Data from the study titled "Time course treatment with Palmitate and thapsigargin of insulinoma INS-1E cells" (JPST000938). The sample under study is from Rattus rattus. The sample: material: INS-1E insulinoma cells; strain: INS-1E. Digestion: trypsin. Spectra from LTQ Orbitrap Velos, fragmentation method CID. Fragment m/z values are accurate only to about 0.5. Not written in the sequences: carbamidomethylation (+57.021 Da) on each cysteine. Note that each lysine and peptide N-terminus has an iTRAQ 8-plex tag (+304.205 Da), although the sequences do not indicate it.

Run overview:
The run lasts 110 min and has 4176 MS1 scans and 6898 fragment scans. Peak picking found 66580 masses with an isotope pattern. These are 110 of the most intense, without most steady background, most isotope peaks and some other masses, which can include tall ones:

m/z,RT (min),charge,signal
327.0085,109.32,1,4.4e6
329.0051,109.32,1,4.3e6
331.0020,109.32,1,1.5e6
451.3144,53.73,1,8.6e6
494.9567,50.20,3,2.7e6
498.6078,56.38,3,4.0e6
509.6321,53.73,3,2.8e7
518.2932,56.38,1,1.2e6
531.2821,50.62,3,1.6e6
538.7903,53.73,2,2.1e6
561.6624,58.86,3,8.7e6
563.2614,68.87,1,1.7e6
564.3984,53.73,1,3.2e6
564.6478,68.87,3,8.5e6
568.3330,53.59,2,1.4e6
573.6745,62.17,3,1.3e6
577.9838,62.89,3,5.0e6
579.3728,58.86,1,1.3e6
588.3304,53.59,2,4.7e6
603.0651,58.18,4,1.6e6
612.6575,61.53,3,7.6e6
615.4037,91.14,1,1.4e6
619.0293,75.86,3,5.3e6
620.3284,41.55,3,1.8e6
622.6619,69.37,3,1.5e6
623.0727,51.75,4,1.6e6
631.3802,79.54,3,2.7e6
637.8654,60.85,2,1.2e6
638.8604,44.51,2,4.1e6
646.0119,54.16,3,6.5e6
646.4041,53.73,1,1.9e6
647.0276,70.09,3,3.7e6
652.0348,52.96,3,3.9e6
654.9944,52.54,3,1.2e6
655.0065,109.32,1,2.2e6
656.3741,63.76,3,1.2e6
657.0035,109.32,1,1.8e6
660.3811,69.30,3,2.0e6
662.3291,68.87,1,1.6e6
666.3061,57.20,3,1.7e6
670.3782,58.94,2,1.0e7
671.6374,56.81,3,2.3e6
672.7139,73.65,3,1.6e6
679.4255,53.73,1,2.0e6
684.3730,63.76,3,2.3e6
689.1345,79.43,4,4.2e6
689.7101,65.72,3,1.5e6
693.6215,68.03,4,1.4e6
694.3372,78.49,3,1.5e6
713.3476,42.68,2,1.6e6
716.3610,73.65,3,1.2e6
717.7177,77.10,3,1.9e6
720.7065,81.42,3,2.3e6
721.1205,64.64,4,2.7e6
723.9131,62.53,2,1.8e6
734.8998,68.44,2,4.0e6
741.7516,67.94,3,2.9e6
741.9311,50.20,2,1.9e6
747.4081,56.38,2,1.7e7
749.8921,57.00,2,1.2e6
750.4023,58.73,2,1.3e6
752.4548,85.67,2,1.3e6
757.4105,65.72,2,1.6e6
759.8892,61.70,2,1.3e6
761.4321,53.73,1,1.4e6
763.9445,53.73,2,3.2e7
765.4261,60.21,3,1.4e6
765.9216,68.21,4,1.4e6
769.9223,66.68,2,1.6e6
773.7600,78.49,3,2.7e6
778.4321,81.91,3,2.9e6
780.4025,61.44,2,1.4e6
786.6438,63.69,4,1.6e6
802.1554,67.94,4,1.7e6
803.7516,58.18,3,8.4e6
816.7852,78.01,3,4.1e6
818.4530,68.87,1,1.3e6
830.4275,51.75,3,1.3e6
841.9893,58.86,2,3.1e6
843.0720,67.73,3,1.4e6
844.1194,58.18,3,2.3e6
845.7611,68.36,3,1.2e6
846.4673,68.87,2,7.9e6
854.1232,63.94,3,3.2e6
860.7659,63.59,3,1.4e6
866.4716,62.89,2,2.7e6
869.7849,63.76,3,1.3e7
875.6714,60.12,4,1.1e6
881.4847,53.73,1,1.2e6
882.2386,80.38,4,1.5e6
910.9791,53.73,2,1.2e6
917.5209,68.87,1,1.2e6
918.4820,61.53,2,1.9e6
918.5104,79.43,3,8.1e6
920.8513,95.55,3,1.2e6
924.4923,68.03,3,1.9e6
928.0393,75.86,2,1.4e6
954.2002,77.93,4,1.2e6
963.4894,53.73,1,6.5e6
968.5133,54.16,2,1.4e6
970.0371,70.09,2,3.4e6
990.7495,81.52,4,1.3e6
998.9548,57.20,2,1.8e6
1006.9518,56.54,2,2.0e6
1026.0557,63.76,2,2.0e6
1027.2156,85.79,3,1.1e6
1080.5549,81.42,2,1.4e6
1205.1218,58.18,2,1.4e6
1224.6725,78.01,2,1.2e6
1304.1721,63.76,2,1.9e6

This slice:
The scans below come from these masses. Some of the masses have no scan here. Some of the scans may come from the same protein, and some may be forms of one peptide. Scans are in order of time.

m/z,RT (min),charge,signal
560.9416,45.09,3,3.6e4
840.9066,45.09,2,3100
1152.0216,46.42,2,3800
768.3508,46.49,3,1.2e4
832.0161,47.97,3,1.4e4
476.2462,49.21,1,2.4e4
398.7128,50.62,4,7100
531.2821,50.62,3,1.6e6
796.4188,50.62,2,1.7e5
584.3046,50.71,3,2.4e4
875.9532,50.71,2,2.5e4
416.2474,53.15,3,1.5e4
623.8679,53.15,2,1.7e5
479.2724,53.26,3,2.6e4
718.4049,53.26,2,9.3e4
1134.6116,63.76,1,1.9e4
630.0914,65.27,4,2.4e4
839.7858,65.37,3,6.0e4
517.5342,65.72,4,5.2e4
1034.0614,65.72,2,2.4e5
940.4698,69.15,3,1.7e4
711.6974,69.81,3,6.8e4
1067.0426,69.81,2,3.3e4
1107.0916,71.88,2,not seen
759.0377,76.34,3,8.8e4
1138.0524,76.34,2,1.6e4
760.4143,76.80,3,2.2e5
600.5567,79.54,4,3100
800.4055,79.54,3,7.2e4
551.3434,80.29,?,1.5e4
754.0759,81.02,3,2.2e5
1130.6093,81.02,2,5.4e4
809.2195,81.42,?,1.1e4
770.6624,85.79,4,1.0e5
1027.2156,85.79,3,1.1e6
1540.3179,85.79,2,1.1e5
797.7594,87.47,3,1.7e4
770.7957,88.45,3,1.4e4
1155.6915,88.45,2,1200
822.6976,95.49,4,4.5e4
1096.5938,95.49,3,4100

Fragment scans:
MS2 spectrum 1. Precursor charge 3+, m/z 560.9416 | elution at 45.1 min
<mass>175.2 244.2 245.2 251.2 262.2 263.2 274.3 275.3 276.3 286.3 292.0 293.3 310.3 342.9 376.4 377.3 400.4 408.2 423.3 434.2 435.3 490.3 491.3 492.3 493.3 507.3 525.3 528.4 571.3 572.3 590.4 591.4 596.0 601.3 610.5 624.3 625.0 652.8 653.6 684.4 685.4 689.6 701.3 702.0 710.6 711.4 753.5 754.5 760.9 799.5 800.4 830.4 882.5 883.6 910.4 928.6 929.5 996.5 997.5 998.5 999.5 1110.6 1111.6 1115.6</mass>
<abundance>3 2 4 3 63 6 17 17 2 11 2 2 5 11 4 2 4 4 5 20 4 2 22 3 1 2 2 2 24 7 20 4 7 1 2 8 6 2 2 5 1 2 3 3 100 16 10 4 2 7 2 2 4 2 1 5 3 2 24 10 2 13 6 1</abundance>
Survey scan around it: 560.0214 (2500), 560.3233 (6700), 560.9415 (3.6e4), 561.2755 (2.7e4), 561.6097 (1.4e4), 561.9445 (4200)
Fragment ions: 175.2 y1, 262.2 y2, 434.2 y4, 571.3 y5, 286.3 y5++, 684.4 y6, 342.9 y6++, 799.5 y7, 400.4 y7++, 928.6 y8, 596.0 y10++, 376.4 b1, 491.3 b2, 590.4 b3, 753.5 b4, 882.5 b5, 997.5 b6, 1110.6 b7, 624.3 b8++, 710.6 b10++, 244.2 y2-H2O, 245.2 y2-NH3, 435.3 y4 iso1, 492.3 b2 iso1, 591.4 b3 iso1, 685.4 y6 iso1, 754.5 b4 iso1, 800.4 y7 iso1, 883.6 b5 iso1, 929.5 y8 iso1, 998.5 b6 iso1, 1111.6 b7 iso1
Likeliest peptide: ADVYEDIHGDSR [99%]
Protein: Splicing factor, arginine/serine-rich 14 (Predicted) (Sugp2, A6KA71, Rattus norvegicus)

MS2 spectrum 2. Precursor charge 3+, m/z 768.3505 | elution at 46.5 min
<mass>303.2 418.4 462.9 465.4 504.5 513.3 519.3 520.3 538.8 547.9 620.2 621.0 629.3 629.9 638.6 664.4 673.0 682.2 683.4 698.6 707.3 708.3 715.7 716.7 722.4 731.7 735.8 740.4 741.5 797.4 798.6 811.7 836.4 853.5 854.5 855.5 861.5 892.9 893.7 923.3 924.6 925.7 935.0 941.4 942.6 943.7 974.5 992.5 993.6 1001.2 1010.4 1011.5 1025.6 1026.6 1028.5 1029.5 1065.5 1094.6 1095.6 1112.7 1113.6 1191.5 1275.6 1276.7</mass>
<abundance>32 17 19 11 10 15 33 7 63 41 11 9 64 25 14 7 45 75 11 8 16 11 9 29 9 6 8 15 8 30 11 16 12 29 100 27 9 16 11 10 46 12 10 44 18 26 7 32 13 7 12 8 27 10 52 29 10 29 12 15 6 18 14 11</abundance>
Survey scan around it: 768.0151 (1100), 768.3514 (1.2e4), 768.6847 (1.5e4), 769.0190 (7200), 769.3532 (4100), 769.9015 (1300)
Fragment ions: 303.2 y2, 418.4 y3, 519.3 y4, 797.4 y6, 854.5 y7, 941.4 y8, 1028.5 y9, 1191.5 y10, 465.4 b1, 740.4 b4, 853.5 b5, 924.6 b6, 1025.6 b7, 1112.7 b8, 1275.6 b9, 638.6 b9++, 682.2 b10++, 811.7 b13++, 892.9 b14++, 943.7 b15++, 1001.2 b16++, 664.4 y5-H2O, 836.4 y7-H2O, 1010.4 y9-H2O, 722.4 b4-H2O, 1094.6 b8-H2O, 673.0 b10-H2O++, 520.3 y4 iso1, 741.5 b4 iso1, 798.6 y6 iso1, 855.5 y7 iso1, 925.7 b6 iso1, 942.6 y8 iso1, 1011.5 y9-H2O iso1, 1026.6 b7 iso1, 1029.5 y9 iso1, 1095.6 b8-H2O iso1, 1113.6 b8 iso1, 1276.7 b9 iso1
Likeliest peptide: CSSTLATSYSSGDYTDQR [99%]
Protein: Neuroendocrine convertase 1 (Pcsk1, P28840, Rattus norvegicus)

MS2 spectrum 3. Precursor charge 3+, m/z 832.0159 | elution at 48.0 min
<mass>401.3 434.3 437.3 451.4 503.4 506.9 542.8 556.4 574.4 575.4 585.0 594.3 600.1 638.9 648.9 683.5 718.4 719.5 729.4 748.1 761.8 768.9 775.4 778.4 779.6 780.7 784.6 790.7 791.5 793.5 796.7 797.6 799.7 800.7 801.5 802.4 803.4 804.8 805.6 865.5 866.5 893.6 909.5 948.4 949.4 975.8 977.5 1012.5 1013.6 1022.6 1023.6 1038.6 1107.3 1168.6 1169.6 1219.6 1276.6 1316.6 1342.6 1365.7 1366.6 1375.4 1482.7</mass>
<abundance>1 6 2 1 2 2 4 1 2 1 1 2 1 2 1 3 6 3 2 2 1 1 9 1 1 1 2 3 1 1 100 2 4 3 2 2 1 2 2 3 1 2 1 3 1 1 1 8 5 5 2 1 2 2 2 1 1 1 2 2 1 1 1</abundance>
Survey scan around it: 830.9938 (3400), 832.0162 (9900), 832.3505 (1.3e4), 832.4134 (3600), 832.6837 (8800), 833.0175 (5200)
Fragment ions: 574.4 y4, 718.4 y6, 865.5 y7, 1012.5 y8, 1168.6 y10, 434.3 b1, 594.3 b2, 784.6 y14-H2O++, 683.5 b10-H2O++, 575.4 y4 iso1, 719.5 y6 iso1, 866.5 y7 iso1, 1013.6 y8 iso1, 1169.6 y10 iso1
Likeliest peptide: ECP[Oxidation]SDECGAGVFM[Oxidation]GSHFDR [60%]
Protein: Ubiquitin-ribosomal protein eS31 fusion protein (Rps27a, P62982, Rattus norvegicus), if the peptide is right

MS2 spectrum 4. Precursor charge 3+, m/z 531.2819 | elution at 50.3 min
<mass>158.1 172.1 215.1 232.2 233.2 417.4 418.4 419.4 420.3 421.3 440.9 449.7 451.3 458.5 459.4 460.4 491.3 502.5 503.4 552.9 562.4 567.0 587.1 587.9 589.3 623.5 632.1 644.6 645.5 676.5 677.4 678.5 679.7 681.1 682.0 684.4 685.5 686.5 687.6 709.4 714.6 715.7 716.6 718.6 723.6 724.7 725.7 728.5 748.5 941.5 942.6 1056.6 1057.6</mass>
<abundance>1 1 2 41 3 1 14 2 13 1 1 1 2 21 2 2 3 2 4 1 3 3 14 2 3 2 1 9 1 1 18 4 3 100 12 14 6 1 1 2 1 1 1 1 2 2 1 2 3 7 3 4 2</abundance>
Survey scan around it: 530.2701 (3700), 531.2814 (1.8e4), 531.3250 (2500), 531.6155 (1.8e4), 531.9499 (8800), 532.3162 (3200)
Fragment ions: 232.2 y2, 460.4 y4, 589.3 y5, 458.5 y8++, 587.1 y11++, 420.3 b1, 491.3 b2, 562.4 b3, 677.4 b4, 748.5 b5, 567.0 b8++, 623.5 b9++, 681.1 b10++, 215.1 y2-NH3, 728.5 y6-NH3, 421.3 b1 iso1, 678.5 b4 iso1
Likeliest peptide: DAADAVRELDGR [99%]
Protein: Serine/arginine-rich splicing factor 3 (Srsf3, Q0ZFS8, Rattus norvegicus)

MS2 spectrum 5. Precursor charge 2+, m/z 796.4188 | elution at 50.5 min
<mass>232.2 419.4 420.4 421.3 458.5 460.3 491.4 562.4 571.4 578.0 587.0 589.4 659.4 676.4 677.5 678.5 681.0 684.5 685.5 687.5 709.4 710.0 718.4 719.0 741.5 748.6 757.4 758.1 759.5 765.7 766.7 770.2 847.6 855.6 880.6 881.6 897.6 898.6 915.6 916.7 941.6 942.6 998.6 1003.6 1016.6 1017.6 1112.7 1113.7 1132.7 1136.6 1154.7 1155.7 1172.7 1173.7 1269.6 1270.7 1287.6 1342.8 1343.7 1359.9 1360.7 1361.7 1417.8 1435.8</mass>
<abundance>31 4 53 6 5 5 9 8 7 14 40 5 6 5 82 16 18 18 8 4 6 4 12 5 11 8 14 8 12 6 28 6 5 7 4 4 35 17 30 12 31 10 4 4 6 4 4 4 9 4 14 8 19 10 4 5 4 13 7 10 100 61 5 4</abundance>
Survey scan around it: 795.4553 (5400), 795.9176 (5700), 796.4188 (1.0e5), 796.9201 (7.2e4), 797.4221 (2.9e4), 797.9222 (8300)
Same neutral mass as scan 4, in a different charge state and at about the same time. Recurring here: that scan's b4, b5, b10++, y2, y4, y5, y8++ and y11++.
Fragment ions: 232.2 y2, 460.3 y4, 589.4 y5, 915.6 y8, 458.5 y8++, 1172.7 y11, 587.0 y11++, 420.4 b1, 491.4 b2, 562.4 b3, 677.5 b4, 748.6 b5, 847.6 b6, 1003.6 b7, 1132.7 b8, 1360.7 b10, 681.0 b10++, 1417.8 b11, 571.4 y5-H2O, 897.6 y8-H2O, 1154.7 y11-H2O, 578.0 y11-H2O++, 659.4 b4-H2O, 1342.8 b10-H2O, 421.3 b1 iso1, 678.5 b4 iso1, 898.6 y8-H2O iso1, 916.7 y8 iso1, 1173.7 y11 iso1, 1361.7 b10 iso1
Likeliest peptide: DAADAVRELDGR [99%]
Protein: Serine/arginine-rich splicing factor 3 (Srsf3, Q0ZFS8, Rattus norvegicus)

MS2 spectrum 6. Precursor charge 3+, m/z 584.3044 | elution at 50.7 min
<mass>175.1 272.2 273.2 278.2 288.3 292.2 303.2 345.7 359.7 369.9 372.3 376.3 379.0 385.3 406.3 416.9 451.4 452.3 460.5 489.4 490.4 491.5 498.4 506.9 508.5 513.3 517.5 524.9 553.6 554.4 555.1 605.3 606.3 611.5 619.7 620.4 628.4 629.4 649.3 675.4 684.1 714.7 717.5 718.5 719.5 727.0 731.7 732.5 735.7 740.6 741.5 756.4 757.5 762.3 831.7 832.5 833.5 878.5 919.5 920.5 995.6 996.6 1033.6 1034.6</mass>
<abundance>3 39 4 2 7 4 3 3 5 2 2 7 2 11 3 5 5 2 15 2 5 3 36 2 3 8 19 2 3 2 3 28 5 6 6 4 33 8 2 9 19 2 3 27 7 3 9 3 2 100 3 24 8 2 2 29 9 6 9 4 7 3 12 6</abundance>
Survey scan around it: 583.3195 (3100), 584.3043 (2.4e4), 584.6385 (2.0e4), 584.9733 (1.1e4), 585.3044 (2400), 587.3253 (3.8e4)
Fragment ions: 175.1 y1, 272.2 y2, 385.3 y3, 628.4 y5, 756.4 y6, 919.5 y7, 460.5 y7++, 1033.6 y8, 517.5 y8++, 376.3 b1, 490.4 b2, 605.3 b3, 718.5 b4, 832.5 b5, 995.6 b6, 498.4 b6++, 684.1 b9++, 740.6 b10++, 606.3 b3 iso1, 629.4 y5 iso1, 719.5 b4 iso1, 757.5 y6 iso1, 833.5 b5 iso1, 920.5 y7 iso1, 996.6 b6 iso1, 1034.6 y8 iso1
Likeliest peptide: ANDINYQDQIPR [99%]
Protein: Protein fem-1 homolog B (Fem1b, P0C6P7, Rattus norvegicus)

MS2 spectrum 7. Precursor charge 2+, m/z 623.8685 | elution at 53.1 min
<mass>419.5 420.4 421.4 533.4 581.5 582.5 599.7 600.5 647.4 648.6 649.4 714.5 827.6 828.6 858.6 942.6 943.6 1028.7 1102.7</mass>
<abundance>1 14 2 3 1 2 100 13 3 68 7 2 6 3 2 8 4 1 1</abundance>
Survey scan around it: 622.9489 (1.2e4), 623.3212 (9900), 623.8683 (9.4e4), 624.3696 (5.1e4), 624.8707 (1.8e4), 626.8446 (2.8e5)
Fragment ions: 599.7 y5, 714.5 y6, 827.6 y7, 420.4 b1, 533.4 b2, 648.6 b3, 858.6 b5, 581.5 y5-H2O, 582.5 y5-NH3, 421.4 b1 iso1, 600.5 y5 iso1, 649.4 b3 iso1, 828.6 y7 iso1
Likeliest peptide: DIDPIITR [99%]
Protein: BRCA1 interacting helicase 1 (Ints2, A0A096MJ28, Rattus norvegicus)

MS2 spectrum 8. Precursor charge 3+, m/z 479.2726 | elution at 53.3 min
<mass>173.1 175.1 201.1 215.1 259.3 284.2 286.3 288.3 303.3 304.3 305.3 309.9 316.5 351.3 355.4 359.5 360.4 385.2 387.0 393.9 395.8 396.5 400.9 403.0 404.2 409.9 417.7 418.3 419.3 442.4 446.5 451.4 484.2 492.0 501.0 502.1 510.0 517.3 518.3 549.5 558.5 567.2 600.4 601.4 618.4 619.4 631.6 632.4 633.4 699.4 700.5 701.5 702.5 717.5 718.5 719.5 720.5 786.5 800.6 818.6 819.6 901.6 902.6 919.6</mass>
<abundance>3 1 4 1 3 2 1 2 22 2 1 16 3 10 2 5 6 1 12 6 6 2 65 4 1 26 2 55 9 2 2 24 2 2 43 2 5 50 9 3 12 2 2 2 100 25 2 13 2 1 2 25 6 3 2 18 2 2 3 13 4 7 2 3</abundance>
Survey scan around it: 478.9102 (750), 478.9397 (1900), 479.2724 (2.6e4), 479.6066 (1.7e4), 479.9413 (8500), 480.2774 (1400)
Fragment ions: 303.3 y2, 517.3 y4, 618.4 y5, 309.9 y5++, 717.5 y6, 359.5 y6++, 403.0 y7++, 632.4 b3, 719.5 b4, 818.6 b5, 409.9 b5++, 600.4 y5-H2O, 701.5 b4-H2O, 800.6 b5-H2O, 400.9 b5-H2O++, 558.5 b8-H2O++, 418.3 b1 or y3, 451.4 b6-H2O++ or y8-H2O++, 501.0 b7-H2O++ or y9-H2O++, 518.3 y4 iso1, 619.4 y5 iso1, 633.4 b3 iso1, 702.5 b4-H2O iso1, 720.5 b4 iso1, 819.6 b5 iso1
Likeliest peptide: LVDSVTVDQR [99%]
Protein: Ring finger protein 213 (Rnf213, A0A8I6AKP6, Rattus norvegicus)

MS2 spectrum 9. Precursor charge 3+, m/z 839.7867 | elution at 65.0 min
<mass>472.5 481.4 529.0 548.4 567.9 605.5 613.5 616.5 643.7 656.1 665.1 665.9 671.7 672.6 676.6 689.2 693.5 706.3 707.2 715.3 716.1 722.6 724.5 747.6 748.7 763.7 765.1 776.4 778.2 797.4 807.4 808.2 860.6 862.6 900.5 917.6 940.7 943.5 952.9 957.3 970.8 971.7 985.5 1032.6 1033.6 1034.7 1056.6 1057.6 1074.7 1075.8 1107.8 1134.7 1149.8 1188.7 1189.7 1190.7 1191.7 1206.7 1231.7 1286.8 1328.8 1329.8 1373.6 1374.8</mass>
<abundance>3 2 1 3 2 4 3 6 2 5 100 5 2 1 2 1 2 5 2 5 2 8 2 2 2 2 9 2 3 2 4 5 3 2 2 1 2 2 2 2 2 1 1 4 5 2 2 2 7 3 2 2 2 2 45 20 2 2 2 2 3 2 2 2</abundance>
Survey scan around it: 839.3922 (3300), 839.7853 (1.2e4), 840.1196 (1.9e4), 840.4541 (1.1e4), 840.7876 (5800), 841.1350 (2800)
Fragment ions: 548.4 y2, 605.5 y3, 763.7 y5, 1134.7 y8, 1231.7 y9, 616.5 y9++, 1328.8 y10, 665.1 y10++, 722.6 y11++, 860.6 b5, 1074.7 b7, 1189.7 b8, 1286.8 b9, 1056.6 b7-H2O, 1057.6 b7-H2O iso1, 1075.8 b7 iso1, 1190.7 b8 iso1, 1329.8 y10 iso1
Likeliest peptide: ELAEITLDPPPNCSAGPK [99%]
Protein: E2 ubiquitin-conjugating enzyme (Ube2e3, F7F5A1, Rattus norvegicus)

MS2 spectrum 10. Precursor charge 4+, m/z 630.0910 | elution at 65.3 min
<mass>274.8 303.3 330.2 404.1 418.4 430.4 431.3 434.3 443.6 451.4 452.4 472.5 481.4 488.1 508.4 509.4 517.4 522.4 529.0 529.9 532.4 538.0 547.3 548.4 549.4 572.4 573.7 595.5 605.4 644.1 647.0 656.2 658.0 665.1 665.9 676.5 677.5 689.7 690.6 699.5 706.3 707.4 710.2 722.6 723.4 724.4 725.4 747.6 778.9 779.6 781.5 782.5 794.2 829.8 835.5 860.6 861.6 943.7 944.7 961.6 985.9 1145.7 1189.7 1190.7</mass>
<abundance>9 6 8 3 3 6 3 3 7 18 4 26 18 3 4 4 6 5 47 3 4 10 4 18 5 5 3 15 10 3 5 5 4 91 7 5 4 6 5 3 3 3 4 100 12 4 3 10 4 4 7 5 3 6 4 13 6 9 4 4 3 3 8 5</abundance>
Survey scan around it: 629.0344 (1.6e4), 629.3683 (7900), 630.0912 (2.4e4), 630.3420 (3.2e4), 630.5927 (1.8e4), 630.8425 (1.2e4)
The same neutral mass as scan 9, at another charge and at about the same time. The peaks in common include that scan's b5, b8, y2, y3, y10++ and y11++.
Fragment ions: 451.4 y1, 548.4 y2, 274.8 y2++, 605.4 y3, 676.5 y4, 665.1 y10++, 722.6 y11++, 547.3 b2, 747.6 b4, 860.6 b5, 961.6 b6, 481.4 b6++, 538.0 b7++, 1189.7 b8, 595.5 b8++, 943.7 b6-H2O, 452.4 y1 iso1, 549.4 y2 iso1, 861.6 b5 iso1, 944.7 b6-H2O iso1, 1190.7 b8 iso1
Likeliest peptide: ELAEITLDPPPNCSAGPK [99%]
Protein: E2 ubiquitin-conjugating enzyme (Ube2e3, F7F5A1, Rattus norvegicus)

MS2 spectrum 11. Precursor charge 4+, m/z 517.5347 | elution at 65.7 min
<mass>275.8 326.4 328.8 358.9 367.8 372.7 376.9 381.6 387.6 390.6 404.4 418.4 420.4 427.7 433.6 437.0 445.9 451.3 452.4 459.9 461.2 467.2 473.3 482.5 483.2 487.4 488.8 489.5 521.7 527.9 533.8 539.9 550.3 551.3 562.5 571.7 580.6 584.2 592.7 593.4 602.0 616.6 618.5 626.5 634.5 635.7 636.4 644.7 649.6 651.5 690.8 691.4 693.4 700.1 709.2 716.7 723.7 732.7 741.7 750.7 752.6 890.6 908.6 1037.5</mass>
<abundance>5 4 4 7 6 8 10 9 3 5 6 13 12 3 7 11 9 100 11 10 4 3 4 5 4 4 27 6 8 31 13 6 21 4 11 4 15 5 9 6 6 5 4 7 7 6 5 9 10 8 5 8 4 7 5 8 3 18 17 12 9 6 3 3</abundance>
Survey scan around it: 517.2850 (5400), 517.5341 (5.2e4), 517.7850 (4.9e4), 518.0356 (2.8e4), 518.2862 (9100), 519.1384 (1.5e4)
Fragment ions: 451.3 y1, 580.6 y2, 651.5 y3, 326.4 y3++, 752.6 b4, 376.9 b4++, 644.7 b9++, 562.5 y2-H2O, 634.5 y3-NH3, 649.6 y9-H2O++
Likeliest peptide: FVNSTGYLTEAEK [99%]
Protein: Formylglycine-generating enzyme (Sumf1, A6IBK9, Rattus norvegicus)

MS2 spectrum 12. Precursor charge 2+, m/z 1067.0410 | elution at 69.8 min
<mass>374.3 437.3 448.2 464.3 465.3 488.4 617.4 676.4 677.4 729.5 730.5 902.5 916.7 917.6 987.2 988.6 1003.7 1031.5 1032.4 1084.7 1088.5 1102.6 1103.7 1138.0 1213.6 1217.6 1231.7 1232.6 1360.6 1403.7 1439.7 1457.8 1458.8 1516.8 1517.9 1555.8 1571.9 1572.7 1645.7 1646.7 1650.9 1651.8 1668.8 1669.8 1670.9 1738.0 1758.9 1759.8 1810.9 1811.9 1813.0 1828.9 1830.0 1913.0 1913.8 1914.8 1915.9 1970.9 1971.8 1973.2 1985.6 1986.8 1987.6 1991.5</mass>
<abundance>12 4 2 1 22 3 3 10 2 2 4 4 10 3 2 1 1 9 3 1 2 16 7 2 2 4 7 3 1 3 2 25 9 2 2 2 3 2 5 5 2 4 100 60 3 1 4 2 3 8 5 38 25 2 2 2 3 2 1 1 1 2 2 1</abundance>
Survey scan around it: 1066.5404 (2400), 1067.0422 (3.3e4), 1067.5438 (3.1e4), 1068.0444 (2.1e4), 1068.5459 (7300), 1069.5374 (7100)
Fragment ions: 488.4 y4, 617.4 y5, 730.5 y6, 916.7 y8, 1102.6 y10, 1231.7 y11, 1457.8 y13, 1571.9 y14, 1668.8 y15, 465.3 b1, 676.4 b3, 902.5 b5, 1031.5 b6, 1088.5 b7, 1217.6 b8, 1403.7 b10, 1516.8 b11, 1645.7 b12, 1758.9 b13, 1213.6 y11-H2O, 1439.7 y13-H2O, 1650.9 y15-H2O, 1651.8 y15-NH3, 1828.9 b14-NH3, 437.3 a1, 677.4 b3 iso1, 917.6 y8 iso1, 1032.4 b6 iso1, 1103.7 y10 iso1, 1232.6 y11 iso1, 1458.8 y13 iso1, 1517.9 b11 iso1, 1572.7 y14 iso1, 1646.7 b12 iso1, 1669.8 y15 iso1, 1759.8 b13 iso1, 1830.0 b14-NH3 iso1
Likeliest peptide: CPNPEEGESVLELSLR [99%]
Protein: RCG40012, isoform CRA_a (Pgm2l1, A6I6M0, Rattus norvegicus)

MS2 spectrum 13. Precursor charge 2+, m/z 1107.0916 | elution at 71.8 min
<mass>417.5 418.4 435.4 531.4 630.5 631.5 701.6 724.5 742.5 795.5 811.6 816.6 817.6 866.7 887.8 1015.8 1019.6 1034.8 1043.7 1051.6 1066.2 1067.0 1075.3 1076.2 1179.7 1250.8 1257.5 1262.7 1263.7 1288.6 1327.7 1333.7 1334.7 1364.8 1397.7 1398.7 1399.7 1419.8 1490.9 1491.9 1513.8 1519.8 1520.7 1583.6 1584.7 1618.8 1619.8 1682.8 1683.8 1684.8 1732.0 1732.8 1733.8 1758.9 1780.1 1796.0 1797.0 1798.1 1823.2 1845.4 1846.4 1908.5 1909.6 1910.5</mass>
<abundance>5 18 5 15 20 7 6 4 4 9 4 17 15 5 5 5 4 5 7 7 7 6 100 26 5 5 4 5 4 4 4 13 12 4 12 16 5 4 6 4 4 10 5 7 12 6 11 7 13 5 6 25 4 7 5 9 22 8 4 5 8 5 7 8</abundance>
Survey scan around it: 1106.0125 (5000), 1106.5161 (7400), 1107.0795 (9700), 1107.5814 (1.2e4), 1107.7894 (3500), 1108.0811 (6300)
Fragment ions: 435.4 y3, 724.5 y6, 795.5 y7, 866.7 y8, 1051.6 y10, 1179.7 y11, 1397.7 y13, 1583.6 y15, 1682.8 y16, 1796.0 y17, 418.4 b1, 531.4 b2, 630.5 b3, 701.6 b4, 816.6 b5, 1034.8 b7, 631.5 b3 iso1
Likeliest peptide: IIVADAM[Oxidation]QGQAASSDLFR [90%]
Protein: Ring finger protein 213 (Rnf213, A0A8I6AKP6, Rattus norvegicus)

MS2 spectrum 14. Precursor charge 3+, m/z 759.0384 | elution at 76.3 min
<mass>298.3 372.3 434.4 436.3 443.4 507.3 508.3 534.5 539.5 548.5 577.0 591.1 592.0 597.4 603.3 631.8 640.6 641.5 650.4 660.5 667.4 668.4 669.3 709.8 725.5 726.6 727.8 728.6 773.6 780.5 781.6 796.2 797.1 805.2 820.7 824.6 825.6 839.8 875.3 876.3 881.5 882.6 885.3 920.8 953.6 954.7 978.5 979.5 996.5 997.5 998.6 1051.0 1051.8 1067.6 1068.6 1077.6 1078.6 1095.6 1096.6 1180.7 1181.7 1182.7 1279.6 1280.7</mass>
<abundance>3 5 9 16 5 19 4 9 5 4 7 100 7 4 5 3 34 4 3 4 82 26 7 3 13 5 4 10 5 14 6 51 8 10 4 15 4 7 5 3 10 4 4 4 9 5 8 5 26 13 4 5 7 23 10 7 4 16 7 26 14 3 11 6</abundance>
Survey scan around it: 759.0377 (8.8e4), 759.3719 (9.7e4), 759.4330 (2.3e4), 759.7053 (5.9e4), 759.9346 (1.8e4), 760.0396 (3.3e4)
Fragment ions: 436.3 y3, 507.3 y4, 667.4 y5, 780.5 y6, 881.5 y7, 996.5 y8, 1095.6 y9, 548.5 y9++, 434.4 b1, 597.4 b2, 725.5 b3, 824.6 b4, 953.6 b5, 1067.6 b6, 534.5 b6++, 1180.7 b7, 591.1 b7++, 1279.6 b8, 640.6 b8++, 805.2 b11++, 650.4 y5-NH3, 978.5 y8-H2O, 1077.6 y9-H2O, 796.2 b11-H2O++, 508.3 y4 iso1, 668.4 y5 iso1, 781.6 y6 iso1, 825.6 b4 iso1, 882.6 y7 iso1, 954.7 b5 iso1, 997.5 y8 iso1, 1068.6 b6 iso1, 1096.6 y9 iso1, 1181.7 b7 iso1, 1280.7 b8 iso1
Likeliest peptide: EYQVENIVDTLCANM[Oxidation]R [99%]
Protein: Cullin-associated NEDD8-dissociated protein 2 (Cand2, Q9R0L4, Rattus norvegicus)

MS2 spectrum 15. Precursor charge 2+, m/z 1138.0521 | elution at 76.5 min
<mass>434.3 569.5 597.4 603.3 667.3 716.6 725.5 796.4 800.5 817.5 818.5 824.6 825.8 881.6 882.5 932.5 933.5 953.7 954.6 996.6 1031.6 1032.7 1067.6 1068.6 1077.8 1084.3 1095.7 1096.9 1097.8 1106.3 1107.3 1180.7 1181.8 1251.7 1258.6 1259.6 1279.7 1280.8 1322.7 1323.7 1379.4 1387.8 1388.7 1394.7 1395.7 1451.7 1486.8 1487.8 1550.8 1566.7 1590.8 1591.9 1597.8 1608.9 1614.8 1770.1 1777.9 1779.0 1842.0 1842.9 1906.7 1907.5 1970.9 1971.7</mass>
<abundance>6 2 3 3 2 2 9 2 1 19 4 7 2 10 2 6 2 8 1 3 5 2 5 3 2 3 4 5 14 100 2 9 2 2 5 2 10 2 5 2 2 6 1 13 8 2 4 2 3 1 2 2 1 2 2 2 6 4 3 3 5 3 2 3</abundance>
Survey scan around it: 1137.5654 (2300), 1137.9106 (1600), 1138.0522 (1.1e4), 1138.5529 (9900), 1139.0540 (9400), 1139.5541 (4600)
The same neutral mass as scan 14, at another charge and at about the same time. The peaks in common include that scan's b5, b6, b7, b8, y5, y7, y8 and y9.
Fragment ions: 667.3 y5, 881.6 y7, 996.6 y8, 1095.7 y9, 1322.7 y11, 1451.7 y12, 1550.8 y13, 1842.0 y15, 434.3 b1, 597.4 b2, 725.5 b3, 824.6 b4, 953.7 b5, 1067.6 b6, 1180.7 b7, 1279.7 b8, 1394.7 b9, 1608.9 b11, 1590.8 b11-H2O, 569.5 a2, 882.5 y7 iso1, 954.6 b5 iso1, 1068.6 b6 iso1, 1181.8 b7 iso1, 1280.8 b8 iso1, 1323.7 y11 iso1, 1395.7 b9 iso1, 1842.9 y15 iso1
Likeliest peptide: EYQVENIVDTLCANM[Oxidation]R [99%]
Protein: Cullin-associated NEDD8-dissociated protein 2 (Cand2, Q9R0L4, Rattus norvegicus)

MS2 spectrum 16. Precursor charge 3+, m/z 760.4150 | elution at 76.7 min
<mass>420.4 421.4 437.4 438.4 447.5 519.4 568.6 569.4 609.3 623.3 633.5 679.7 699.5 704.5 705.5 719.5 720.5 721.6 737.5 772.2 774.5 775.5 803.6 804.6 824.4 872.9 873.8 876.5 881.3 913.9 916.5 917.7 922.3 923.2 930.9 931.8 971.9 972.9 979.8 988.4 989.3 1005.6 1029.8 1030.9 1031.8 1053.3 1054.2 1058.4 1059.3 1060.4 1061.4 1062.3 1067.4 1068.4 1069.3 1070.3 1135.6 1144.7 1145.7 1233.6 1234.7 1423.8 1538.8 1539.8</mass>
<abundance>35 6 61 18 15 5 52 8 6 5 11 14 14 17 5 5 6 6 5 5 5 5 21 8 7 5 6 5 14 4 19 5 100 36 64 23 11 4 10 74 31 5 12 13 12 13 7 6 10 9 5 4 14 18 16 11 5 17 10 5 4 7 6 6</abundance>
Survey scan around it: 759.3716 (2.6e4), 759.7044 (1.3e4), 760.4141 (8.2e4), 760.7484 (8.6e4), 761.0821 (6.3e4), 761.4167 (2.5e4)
Fragment ions: 437.4 y3, 609.3 y5, 737.5 y6, 447.5 y7++, 1135.6 y9, 568.6 y9++, 881.3 y15++, 930.9 y16++, 420.4 b1, 519.4 b2, 633.5 b3, 704.5 b4, 803.6 b5, 916.5 b6, 1029.8 b7, 1144.7 b8, 772.2 b11++, 922.3 b14++, 971.9 b15++, 1053.3 b16++, 719.5 y6-H2O, 720.5 y6-NH3, 876.5 y7-NH3, 1005.6 y8-NH3, 421.4 b1 iso1, 438.4 y3 iso1, 705.5 b4 iso1, 804.6 b5 iso1, 917.7 b6 iso1, 1145.7 b8 iso1
Likeliest peptide: DVNAVLIDLERQGDVYR [99%]
Protein: Double-stranded RNA-specific adenosine deaminase (Adar, P55266, Rattus norvegicus)

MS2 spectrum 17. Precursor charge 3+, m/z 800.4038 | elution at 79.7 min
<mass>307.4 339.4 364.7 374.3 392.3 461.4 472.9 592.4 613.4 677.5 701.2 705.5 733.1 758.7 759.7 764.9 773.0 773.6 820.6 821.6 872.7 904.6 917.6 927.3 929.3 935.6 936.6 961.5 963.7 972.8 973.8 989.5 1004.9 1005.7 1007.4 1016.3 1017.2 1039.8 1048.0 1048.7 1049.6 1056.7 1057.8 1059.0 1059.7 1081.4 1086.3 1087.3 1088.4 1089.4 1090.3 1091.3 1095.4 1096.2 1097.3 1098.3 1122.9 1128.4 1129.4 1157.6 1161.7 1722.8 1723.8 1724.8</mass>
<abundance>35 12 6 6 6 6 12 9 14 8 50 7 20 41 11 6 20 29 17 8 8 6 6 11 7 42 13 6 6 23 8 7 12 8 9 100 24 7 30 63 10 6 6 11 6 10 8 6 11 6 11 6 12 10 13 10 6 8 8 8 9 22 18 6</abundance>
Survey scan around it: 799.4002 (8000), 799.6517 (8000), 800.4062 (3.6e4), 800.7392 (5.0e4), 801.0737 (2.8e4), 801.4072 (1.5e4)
Fragment ions: 677.5 y5, 339.4 y5++, 733.1 y12++, 1004.9 y17++, 392.3 b1, 592.4 b3, 705.5 b4, 820.6 b5, 1048.7 b7, 1161.7 b8, 1722.8 b13, 917.6 b6-H2O, 935.6 b6 or b14++, 821.6 b5 iso1, 1049.6 b7 iso1, 1723.8 b13 iso1
Likeliest peptide: SSLLDDLLTESEDM[Oxidation]AQRR [99%]
Protein: Dynamin-1-like protein (Dnm1l, O35303, Rattus norvegicus)

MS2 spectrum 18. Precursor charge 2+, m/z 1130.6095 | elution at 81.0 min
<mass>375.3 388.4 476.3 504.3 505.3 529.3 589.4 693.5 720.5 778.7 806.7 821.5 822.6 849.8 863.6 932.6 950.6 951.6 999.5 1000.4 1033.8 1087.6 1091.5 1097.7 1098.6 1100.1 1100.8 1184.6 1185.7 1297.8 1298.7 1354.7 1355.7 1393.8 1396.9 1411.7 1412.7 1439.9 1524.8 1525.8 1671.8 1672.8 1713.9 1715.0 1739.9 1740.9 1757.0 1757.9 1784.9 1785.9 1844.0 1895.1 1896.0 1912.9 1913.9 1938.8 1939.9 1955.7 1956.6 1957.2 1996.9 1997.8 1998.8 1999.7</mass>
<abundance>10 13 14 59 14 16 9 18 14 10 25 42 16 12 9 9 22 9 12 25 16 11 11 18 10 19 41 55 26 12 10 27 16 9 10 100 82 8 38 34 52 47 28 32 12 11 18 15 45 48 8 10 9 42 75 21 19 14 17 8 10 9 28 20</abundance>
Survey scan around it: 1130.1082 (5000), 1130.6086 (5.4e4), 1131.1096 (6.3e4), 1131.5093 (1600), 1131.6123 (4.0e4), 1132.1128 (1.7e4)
Fragment ions: 1713.9 y13, 1784.9 y14, 476.3 b3, 1297.8 b9, 1913.9 b14, 529.3 b4-H2O, 1298.7 b9 iso1, 1715.0 y13 iso1
Likeliest peptide: GGGASSGSKDLIFQDGR [99%]
Protein: RasGEF domain family, member 1A (Rasgef1a, A0ABK0LHK1, Rattus norvegicus)

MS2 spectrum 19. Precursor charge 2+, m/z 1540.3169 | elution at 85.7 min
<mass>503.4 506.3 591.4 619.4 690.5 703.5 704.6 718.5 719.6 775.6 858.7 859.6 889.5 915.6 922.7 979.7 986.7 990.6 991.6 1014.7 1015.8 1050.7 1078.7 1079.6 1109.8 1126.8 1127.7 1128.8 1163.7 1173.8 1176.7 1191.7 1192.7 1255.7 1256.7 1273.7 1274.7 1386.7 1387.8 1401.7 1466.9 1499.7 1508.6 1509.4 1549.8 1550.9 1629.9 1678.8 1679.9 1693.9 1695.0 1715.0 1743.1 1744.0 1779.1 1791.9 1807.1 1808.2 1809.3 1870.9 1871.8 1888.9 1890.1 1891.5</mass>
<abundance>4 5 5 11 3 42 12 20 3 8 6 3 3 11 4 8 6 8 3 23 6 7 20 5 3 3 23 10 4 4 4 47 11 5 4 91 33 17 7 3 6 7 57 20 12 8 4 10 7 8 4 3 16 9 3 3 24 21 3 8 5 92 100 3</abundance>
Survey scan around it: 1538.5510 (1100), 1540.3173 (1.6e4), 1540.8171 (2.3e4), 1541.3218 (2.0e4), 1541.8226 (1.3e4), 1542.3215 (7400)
Fragment ions: 503.4 y5, 703.5 y7, 889.5 y9, 990.6 y10, 1176.7 y12, 1273.7 y13, 1386.7 y14, 1549.8 y15, 1678.8 y16, 1791.9 y17, 1888.9 y18, 506.3 b2, 619.4 b3, 718.5 b4, 979.7 b7, 1078.7 b8, 1191.7 b9, 1401.7 b11, 1693.9 b13, 1807.1 b14, 1255.7 y13-H2O, 1870.9 y18-H2O, 1173.8 b9-H2O, 591.4 a3, 690.5 a4, 1050.7 a8, 1163.7 a9, 1779.1 a14, 704.6 y7 iso1, 719.6 b4 iso1, 991.6 y10 iso1, 1192.7 b9 iso1, 1274.7 y13 iso1, 1387.8 y14 iso1, 1550.9 y15 iso1, 1679.9 y16 iso1, 1695.0 b13 iso1, 1808.2 b14 iso1, 1871.8 y18-H2O iso1, 1890.1 y18 iso1
Likeliest peptide: SNLVGM[Oxidation]GVIPLEYLPGETADSLGLTGR [99%]
Protein: Cytoplasmic aconitate hydratase (Aco1, Q63270, Rattus norvegicus)

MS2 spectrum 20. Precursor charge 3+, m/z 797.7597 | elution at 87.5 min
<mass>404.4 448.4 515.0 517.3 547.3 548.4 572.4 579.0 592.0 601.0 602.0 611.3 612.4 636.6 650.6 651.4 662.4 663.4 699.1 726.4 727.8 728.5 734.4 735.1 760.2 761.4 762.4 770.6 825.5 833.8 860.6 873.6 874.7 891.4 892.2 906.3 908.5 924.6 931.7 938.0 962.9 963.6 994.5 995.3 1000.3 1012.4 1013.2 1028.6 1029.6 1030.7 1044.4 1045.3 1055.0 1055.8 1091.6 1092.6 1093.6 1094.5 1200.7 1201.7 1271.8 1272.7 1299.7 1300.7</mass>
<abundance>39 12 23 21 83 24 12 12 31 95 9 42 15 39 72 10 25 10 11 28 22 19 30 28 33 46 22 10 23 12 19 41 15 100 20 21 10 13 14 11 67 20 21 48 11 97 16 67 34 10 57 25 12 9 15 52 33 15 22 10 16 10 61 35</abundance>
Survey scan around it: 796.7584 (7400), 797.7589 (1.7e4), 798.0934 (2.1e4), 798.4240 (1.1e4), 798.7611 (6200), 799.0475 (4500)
Fragment ions: nothing assigned
Likeliest peptide: unassigned

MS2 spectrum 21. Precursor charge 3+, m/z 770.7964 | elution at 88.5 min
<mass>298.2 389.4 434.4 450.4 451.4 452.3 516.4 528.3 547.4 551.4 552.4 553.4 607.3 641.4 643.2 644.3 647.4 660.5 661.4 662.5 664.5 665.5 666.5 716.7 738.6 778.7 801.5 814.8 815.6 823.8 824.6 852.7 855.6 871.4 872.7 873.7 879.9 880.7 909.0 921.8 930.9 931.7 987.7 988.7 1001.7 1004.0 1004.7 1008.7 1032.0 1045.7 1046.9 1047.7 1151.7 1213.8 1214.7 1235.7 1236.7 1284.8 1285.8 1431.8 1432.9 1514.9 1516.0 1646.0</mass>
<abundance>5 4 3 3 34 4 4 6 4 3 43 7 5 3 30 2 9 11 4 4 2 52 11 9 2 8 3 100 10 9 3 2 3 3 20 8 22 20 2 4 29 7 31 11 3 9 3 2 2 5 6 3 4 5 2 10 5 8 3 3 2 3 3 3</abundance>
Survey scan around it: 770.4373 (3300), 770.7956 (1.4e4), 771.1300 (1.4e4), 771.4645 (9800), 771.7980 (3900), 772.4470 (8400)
Fragment ions: 451.4 y1, 552.4 y2, 665.5 y3, 778.7 y4, 547.4 b2, 660.5 b3, 872.7 b5, 987.7 b6, 1213.8 b8, 1284.8 b9, 643.2 b9++, 1431.8 b10, 716.7 b10++, 1646.0 b12, 823.8 b12++, 879.9 b13++, 647.4 y3-H2O, 1008.7 y6-H2O, 1514.9 b11-H2O, 814.8 b12-H2O++, 921.8 b14-H2O++, 930.9 b14++ or y14-NH3++, 452.3 y1 iso1, 553.4 y2 iso1, 661.4 b3 iso1, 666.5 y3 iso1, 988.7 b6 iso1, 1214.7 b8 iso1, 1285.8 b9 iso1, 1432.9 b10 iso1, 1516.0 b11-H2O iso1
Likeliest peptide: ELLVLDPEAFTILTK [99%]
Protein: BBSome complex member BBS1 (Bbs1, A6HZ05, Rattus norvegicus)

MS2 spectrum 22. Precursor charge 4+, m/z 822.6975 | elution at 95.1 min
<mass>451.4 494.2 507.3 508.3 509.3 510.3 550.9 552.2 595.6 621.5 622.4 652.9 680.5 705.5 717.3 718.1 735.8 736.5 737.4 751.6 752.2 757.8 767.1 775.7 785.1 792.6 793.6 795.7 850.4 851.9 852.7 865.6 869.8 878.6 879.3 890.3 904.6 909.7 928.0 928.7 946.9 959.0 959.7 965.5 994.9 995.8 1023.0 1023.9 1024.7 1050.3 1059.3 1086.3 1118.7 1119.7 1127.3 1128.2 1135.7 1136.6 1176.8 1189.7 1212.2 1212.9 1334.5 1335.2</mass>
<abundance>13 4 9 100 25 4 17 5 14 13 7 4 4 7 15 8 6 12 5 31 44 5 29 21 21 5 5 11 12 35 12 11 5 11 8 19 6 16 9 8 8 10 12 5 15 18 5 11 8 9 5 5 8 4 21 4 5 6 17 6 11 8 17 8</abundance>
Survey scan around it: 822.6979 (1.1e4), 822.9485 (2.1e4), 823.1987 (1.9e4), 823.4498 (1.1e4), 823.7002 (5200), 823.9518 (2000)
Fragment ions: 451.4 y1, 508.3 y2, 621.5 y3, 736.5 y4, 865.6 y5, 793.6 y12++, 850.4 y13++, 878.6 y14++, 928.0 y15++, 1050.3 y17++, 705.5 b4, 904.6 b7, 1118.7 b9, 1189.7 b10, 767.1 b13++, 851.9 b15++, 909.7 b16++, 959.0 b17++, 1127.3 b20++, 1176.8 b21++, 1212.2 b22++, 1334.5 b24++, 795.7 b14++ or y20+++, 622.4 y3 iso1, 737.4 y4 iso1, 1119.7 b9 iso1
Likeliest peptide: GFPVGAATLADEVGIDVAQHVAEDLGK [99%]
Protein: Trifunctional enzyme subunit alpha, mitochondrial (Hadha, Q64428, Rattus norvegicus)

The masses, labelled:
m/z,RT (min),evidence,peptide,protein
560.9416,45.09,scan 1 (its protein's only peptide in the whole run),ADVYEDIHGDSR,Sugp2 (rests on one peptide)
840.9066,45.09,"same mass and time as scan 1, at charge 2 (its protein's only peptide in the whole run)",ADVYEDIHGDSR,Sugp2 (rests on one peptide)
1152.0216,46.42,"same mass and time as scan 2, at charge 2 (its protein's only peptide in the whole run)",CSSTLATSYSSGDYTDQR,Pcsk1 (rests on one peptide)
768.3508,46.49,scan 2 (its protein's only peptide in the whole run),CSSTLATSYSSGDYTDQR,Pcsk1 (rests on one peptide)
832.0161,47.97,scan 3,ECP[Oxidation]SDECGAGVFM[Oxidation]GSHFDR (uncertain),"Rps27a, if the peptide is right"
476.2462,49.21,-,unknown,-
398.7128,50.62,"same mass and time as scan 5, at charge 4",DAADAVRELDGR,Srsf3
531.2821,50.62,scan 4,DAADAVRELDGR,Srsf3
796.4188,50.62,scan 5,DAADAVRELDGR,Srsf3
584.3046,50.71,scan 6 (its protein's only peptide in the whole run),ANDINYQDQIPR,Fem1b (rests on one peptide)
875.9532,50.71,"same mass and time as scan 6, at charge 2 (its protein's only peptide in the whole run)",ANDINYQDQIPR,Fem1b (rests on one peptide)
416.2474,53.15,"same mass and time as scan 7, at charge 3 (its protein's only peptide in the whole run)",DIDPIITR,Ints2 (rests on one peptide)
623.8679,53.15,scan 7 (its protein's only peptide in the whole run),DIDPIITR,Ints2 (rests on one peptide)
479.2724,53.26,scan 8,LVDSVTVDQR,Rnf213
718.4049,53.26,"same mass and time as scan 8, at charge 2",LVDSVTVDQR,Rnf213
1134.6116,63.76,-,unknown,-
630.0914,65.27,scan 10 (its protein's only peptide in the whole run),ELAEITLDPPPNCSAGPK,Ube2e3 (rests on one peptide)
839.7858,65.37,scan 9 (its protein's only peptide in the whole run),ELAEITLDPPPNCSAGPK,Ube2e3 (rests on one peptide)
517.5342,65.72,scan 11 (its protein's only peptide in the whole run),FVNSTGYLTEAEK,Sumf1 (rests on one peptide)
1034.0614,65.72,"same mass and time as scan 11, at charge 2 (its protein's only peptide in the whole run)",FVNSTGYLTEAEK,Sumf1 (rests on one peptide)
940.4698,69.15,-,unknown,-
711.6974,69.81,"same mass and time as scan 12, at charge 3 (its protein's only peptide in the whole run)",CPNPEEGESVLELSLR,Pgm2l1 (rests on one peptide)
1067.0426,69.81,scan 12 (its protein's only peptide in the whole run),CPNPEEGESVLELSLR,Pgm2l1 (rests on one peptide)
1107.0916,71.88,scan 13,IIVADAM[Oxidation]QGQAASSDLFR,Rnf213
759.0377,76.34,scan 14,EYQVENIVDTLCANM[Oxidation]R,Cand2
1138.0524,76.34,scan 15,EYQVENIVDTLCANM[Oxidation]R,Cand2
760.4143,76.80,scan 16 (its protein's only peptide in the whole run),DVNAVLIDLERQGDVYR,Adar (rests on one peptide)
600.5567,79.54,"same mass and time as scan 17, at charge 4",SSLLDDLLTESEDM[Oxidation]AQRR,Dnm1l
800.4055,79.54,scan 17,SSLLDDLLTESEDM[Oxidation]AQRR,Dnm1l
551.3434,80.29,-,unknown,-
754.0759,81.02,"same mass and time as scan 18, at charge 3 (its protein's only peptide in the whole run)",GGGASSGSKDLIFQDGR,Rasgef1a (rests on one peptide)
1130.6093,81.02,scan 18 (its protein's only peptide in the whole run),GGGASSGSKDLIFQDGR,Rasgef1a (rests on one peptide)
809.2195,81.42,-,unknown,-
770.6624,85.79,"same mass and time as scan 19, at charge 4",SNLVGM[Oxidation]GVIPLEYLPGETADSLGLTGR,Aco1
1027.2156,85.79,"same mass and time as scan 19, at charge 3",SNLVGM[Oxidation]GVIPLEYLPGETADSLGLTGR,Aco1
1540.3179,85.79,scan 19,SNLVGM[Oxidation]GVIPLEYLPGETADSLGLTGR,Aco1
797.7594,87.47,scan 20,unknown,-
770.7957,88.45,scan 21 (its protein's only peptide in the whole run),ELLVLDPEAFTILTK,Bbs1 (rests on one peptide)
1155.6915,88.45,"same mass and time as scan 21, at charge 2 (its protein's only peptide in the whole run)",ELLVLDPEAFTILTK,Bbs1 (rests on one peptide)
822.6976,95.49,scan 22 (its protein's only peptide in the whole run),GFPVGAATLADEVGIDVAQHVAEDLGK,Hadha (rests on one peptide)
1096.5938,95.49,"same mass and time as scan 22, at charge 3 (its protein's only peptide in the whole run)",GFPVGAATLADEVGIDVAQHVAEDLGK,Hadha (rests on one peptide)

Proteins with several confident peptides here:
- Scans 8 and 13: 2 peptides of Ring finger protein 213 (Rnf213, A0A8I6AKP6, Rattus norvegicus). These scans cover residues 2572-2581 and 2751-2768 of its 5158 residues.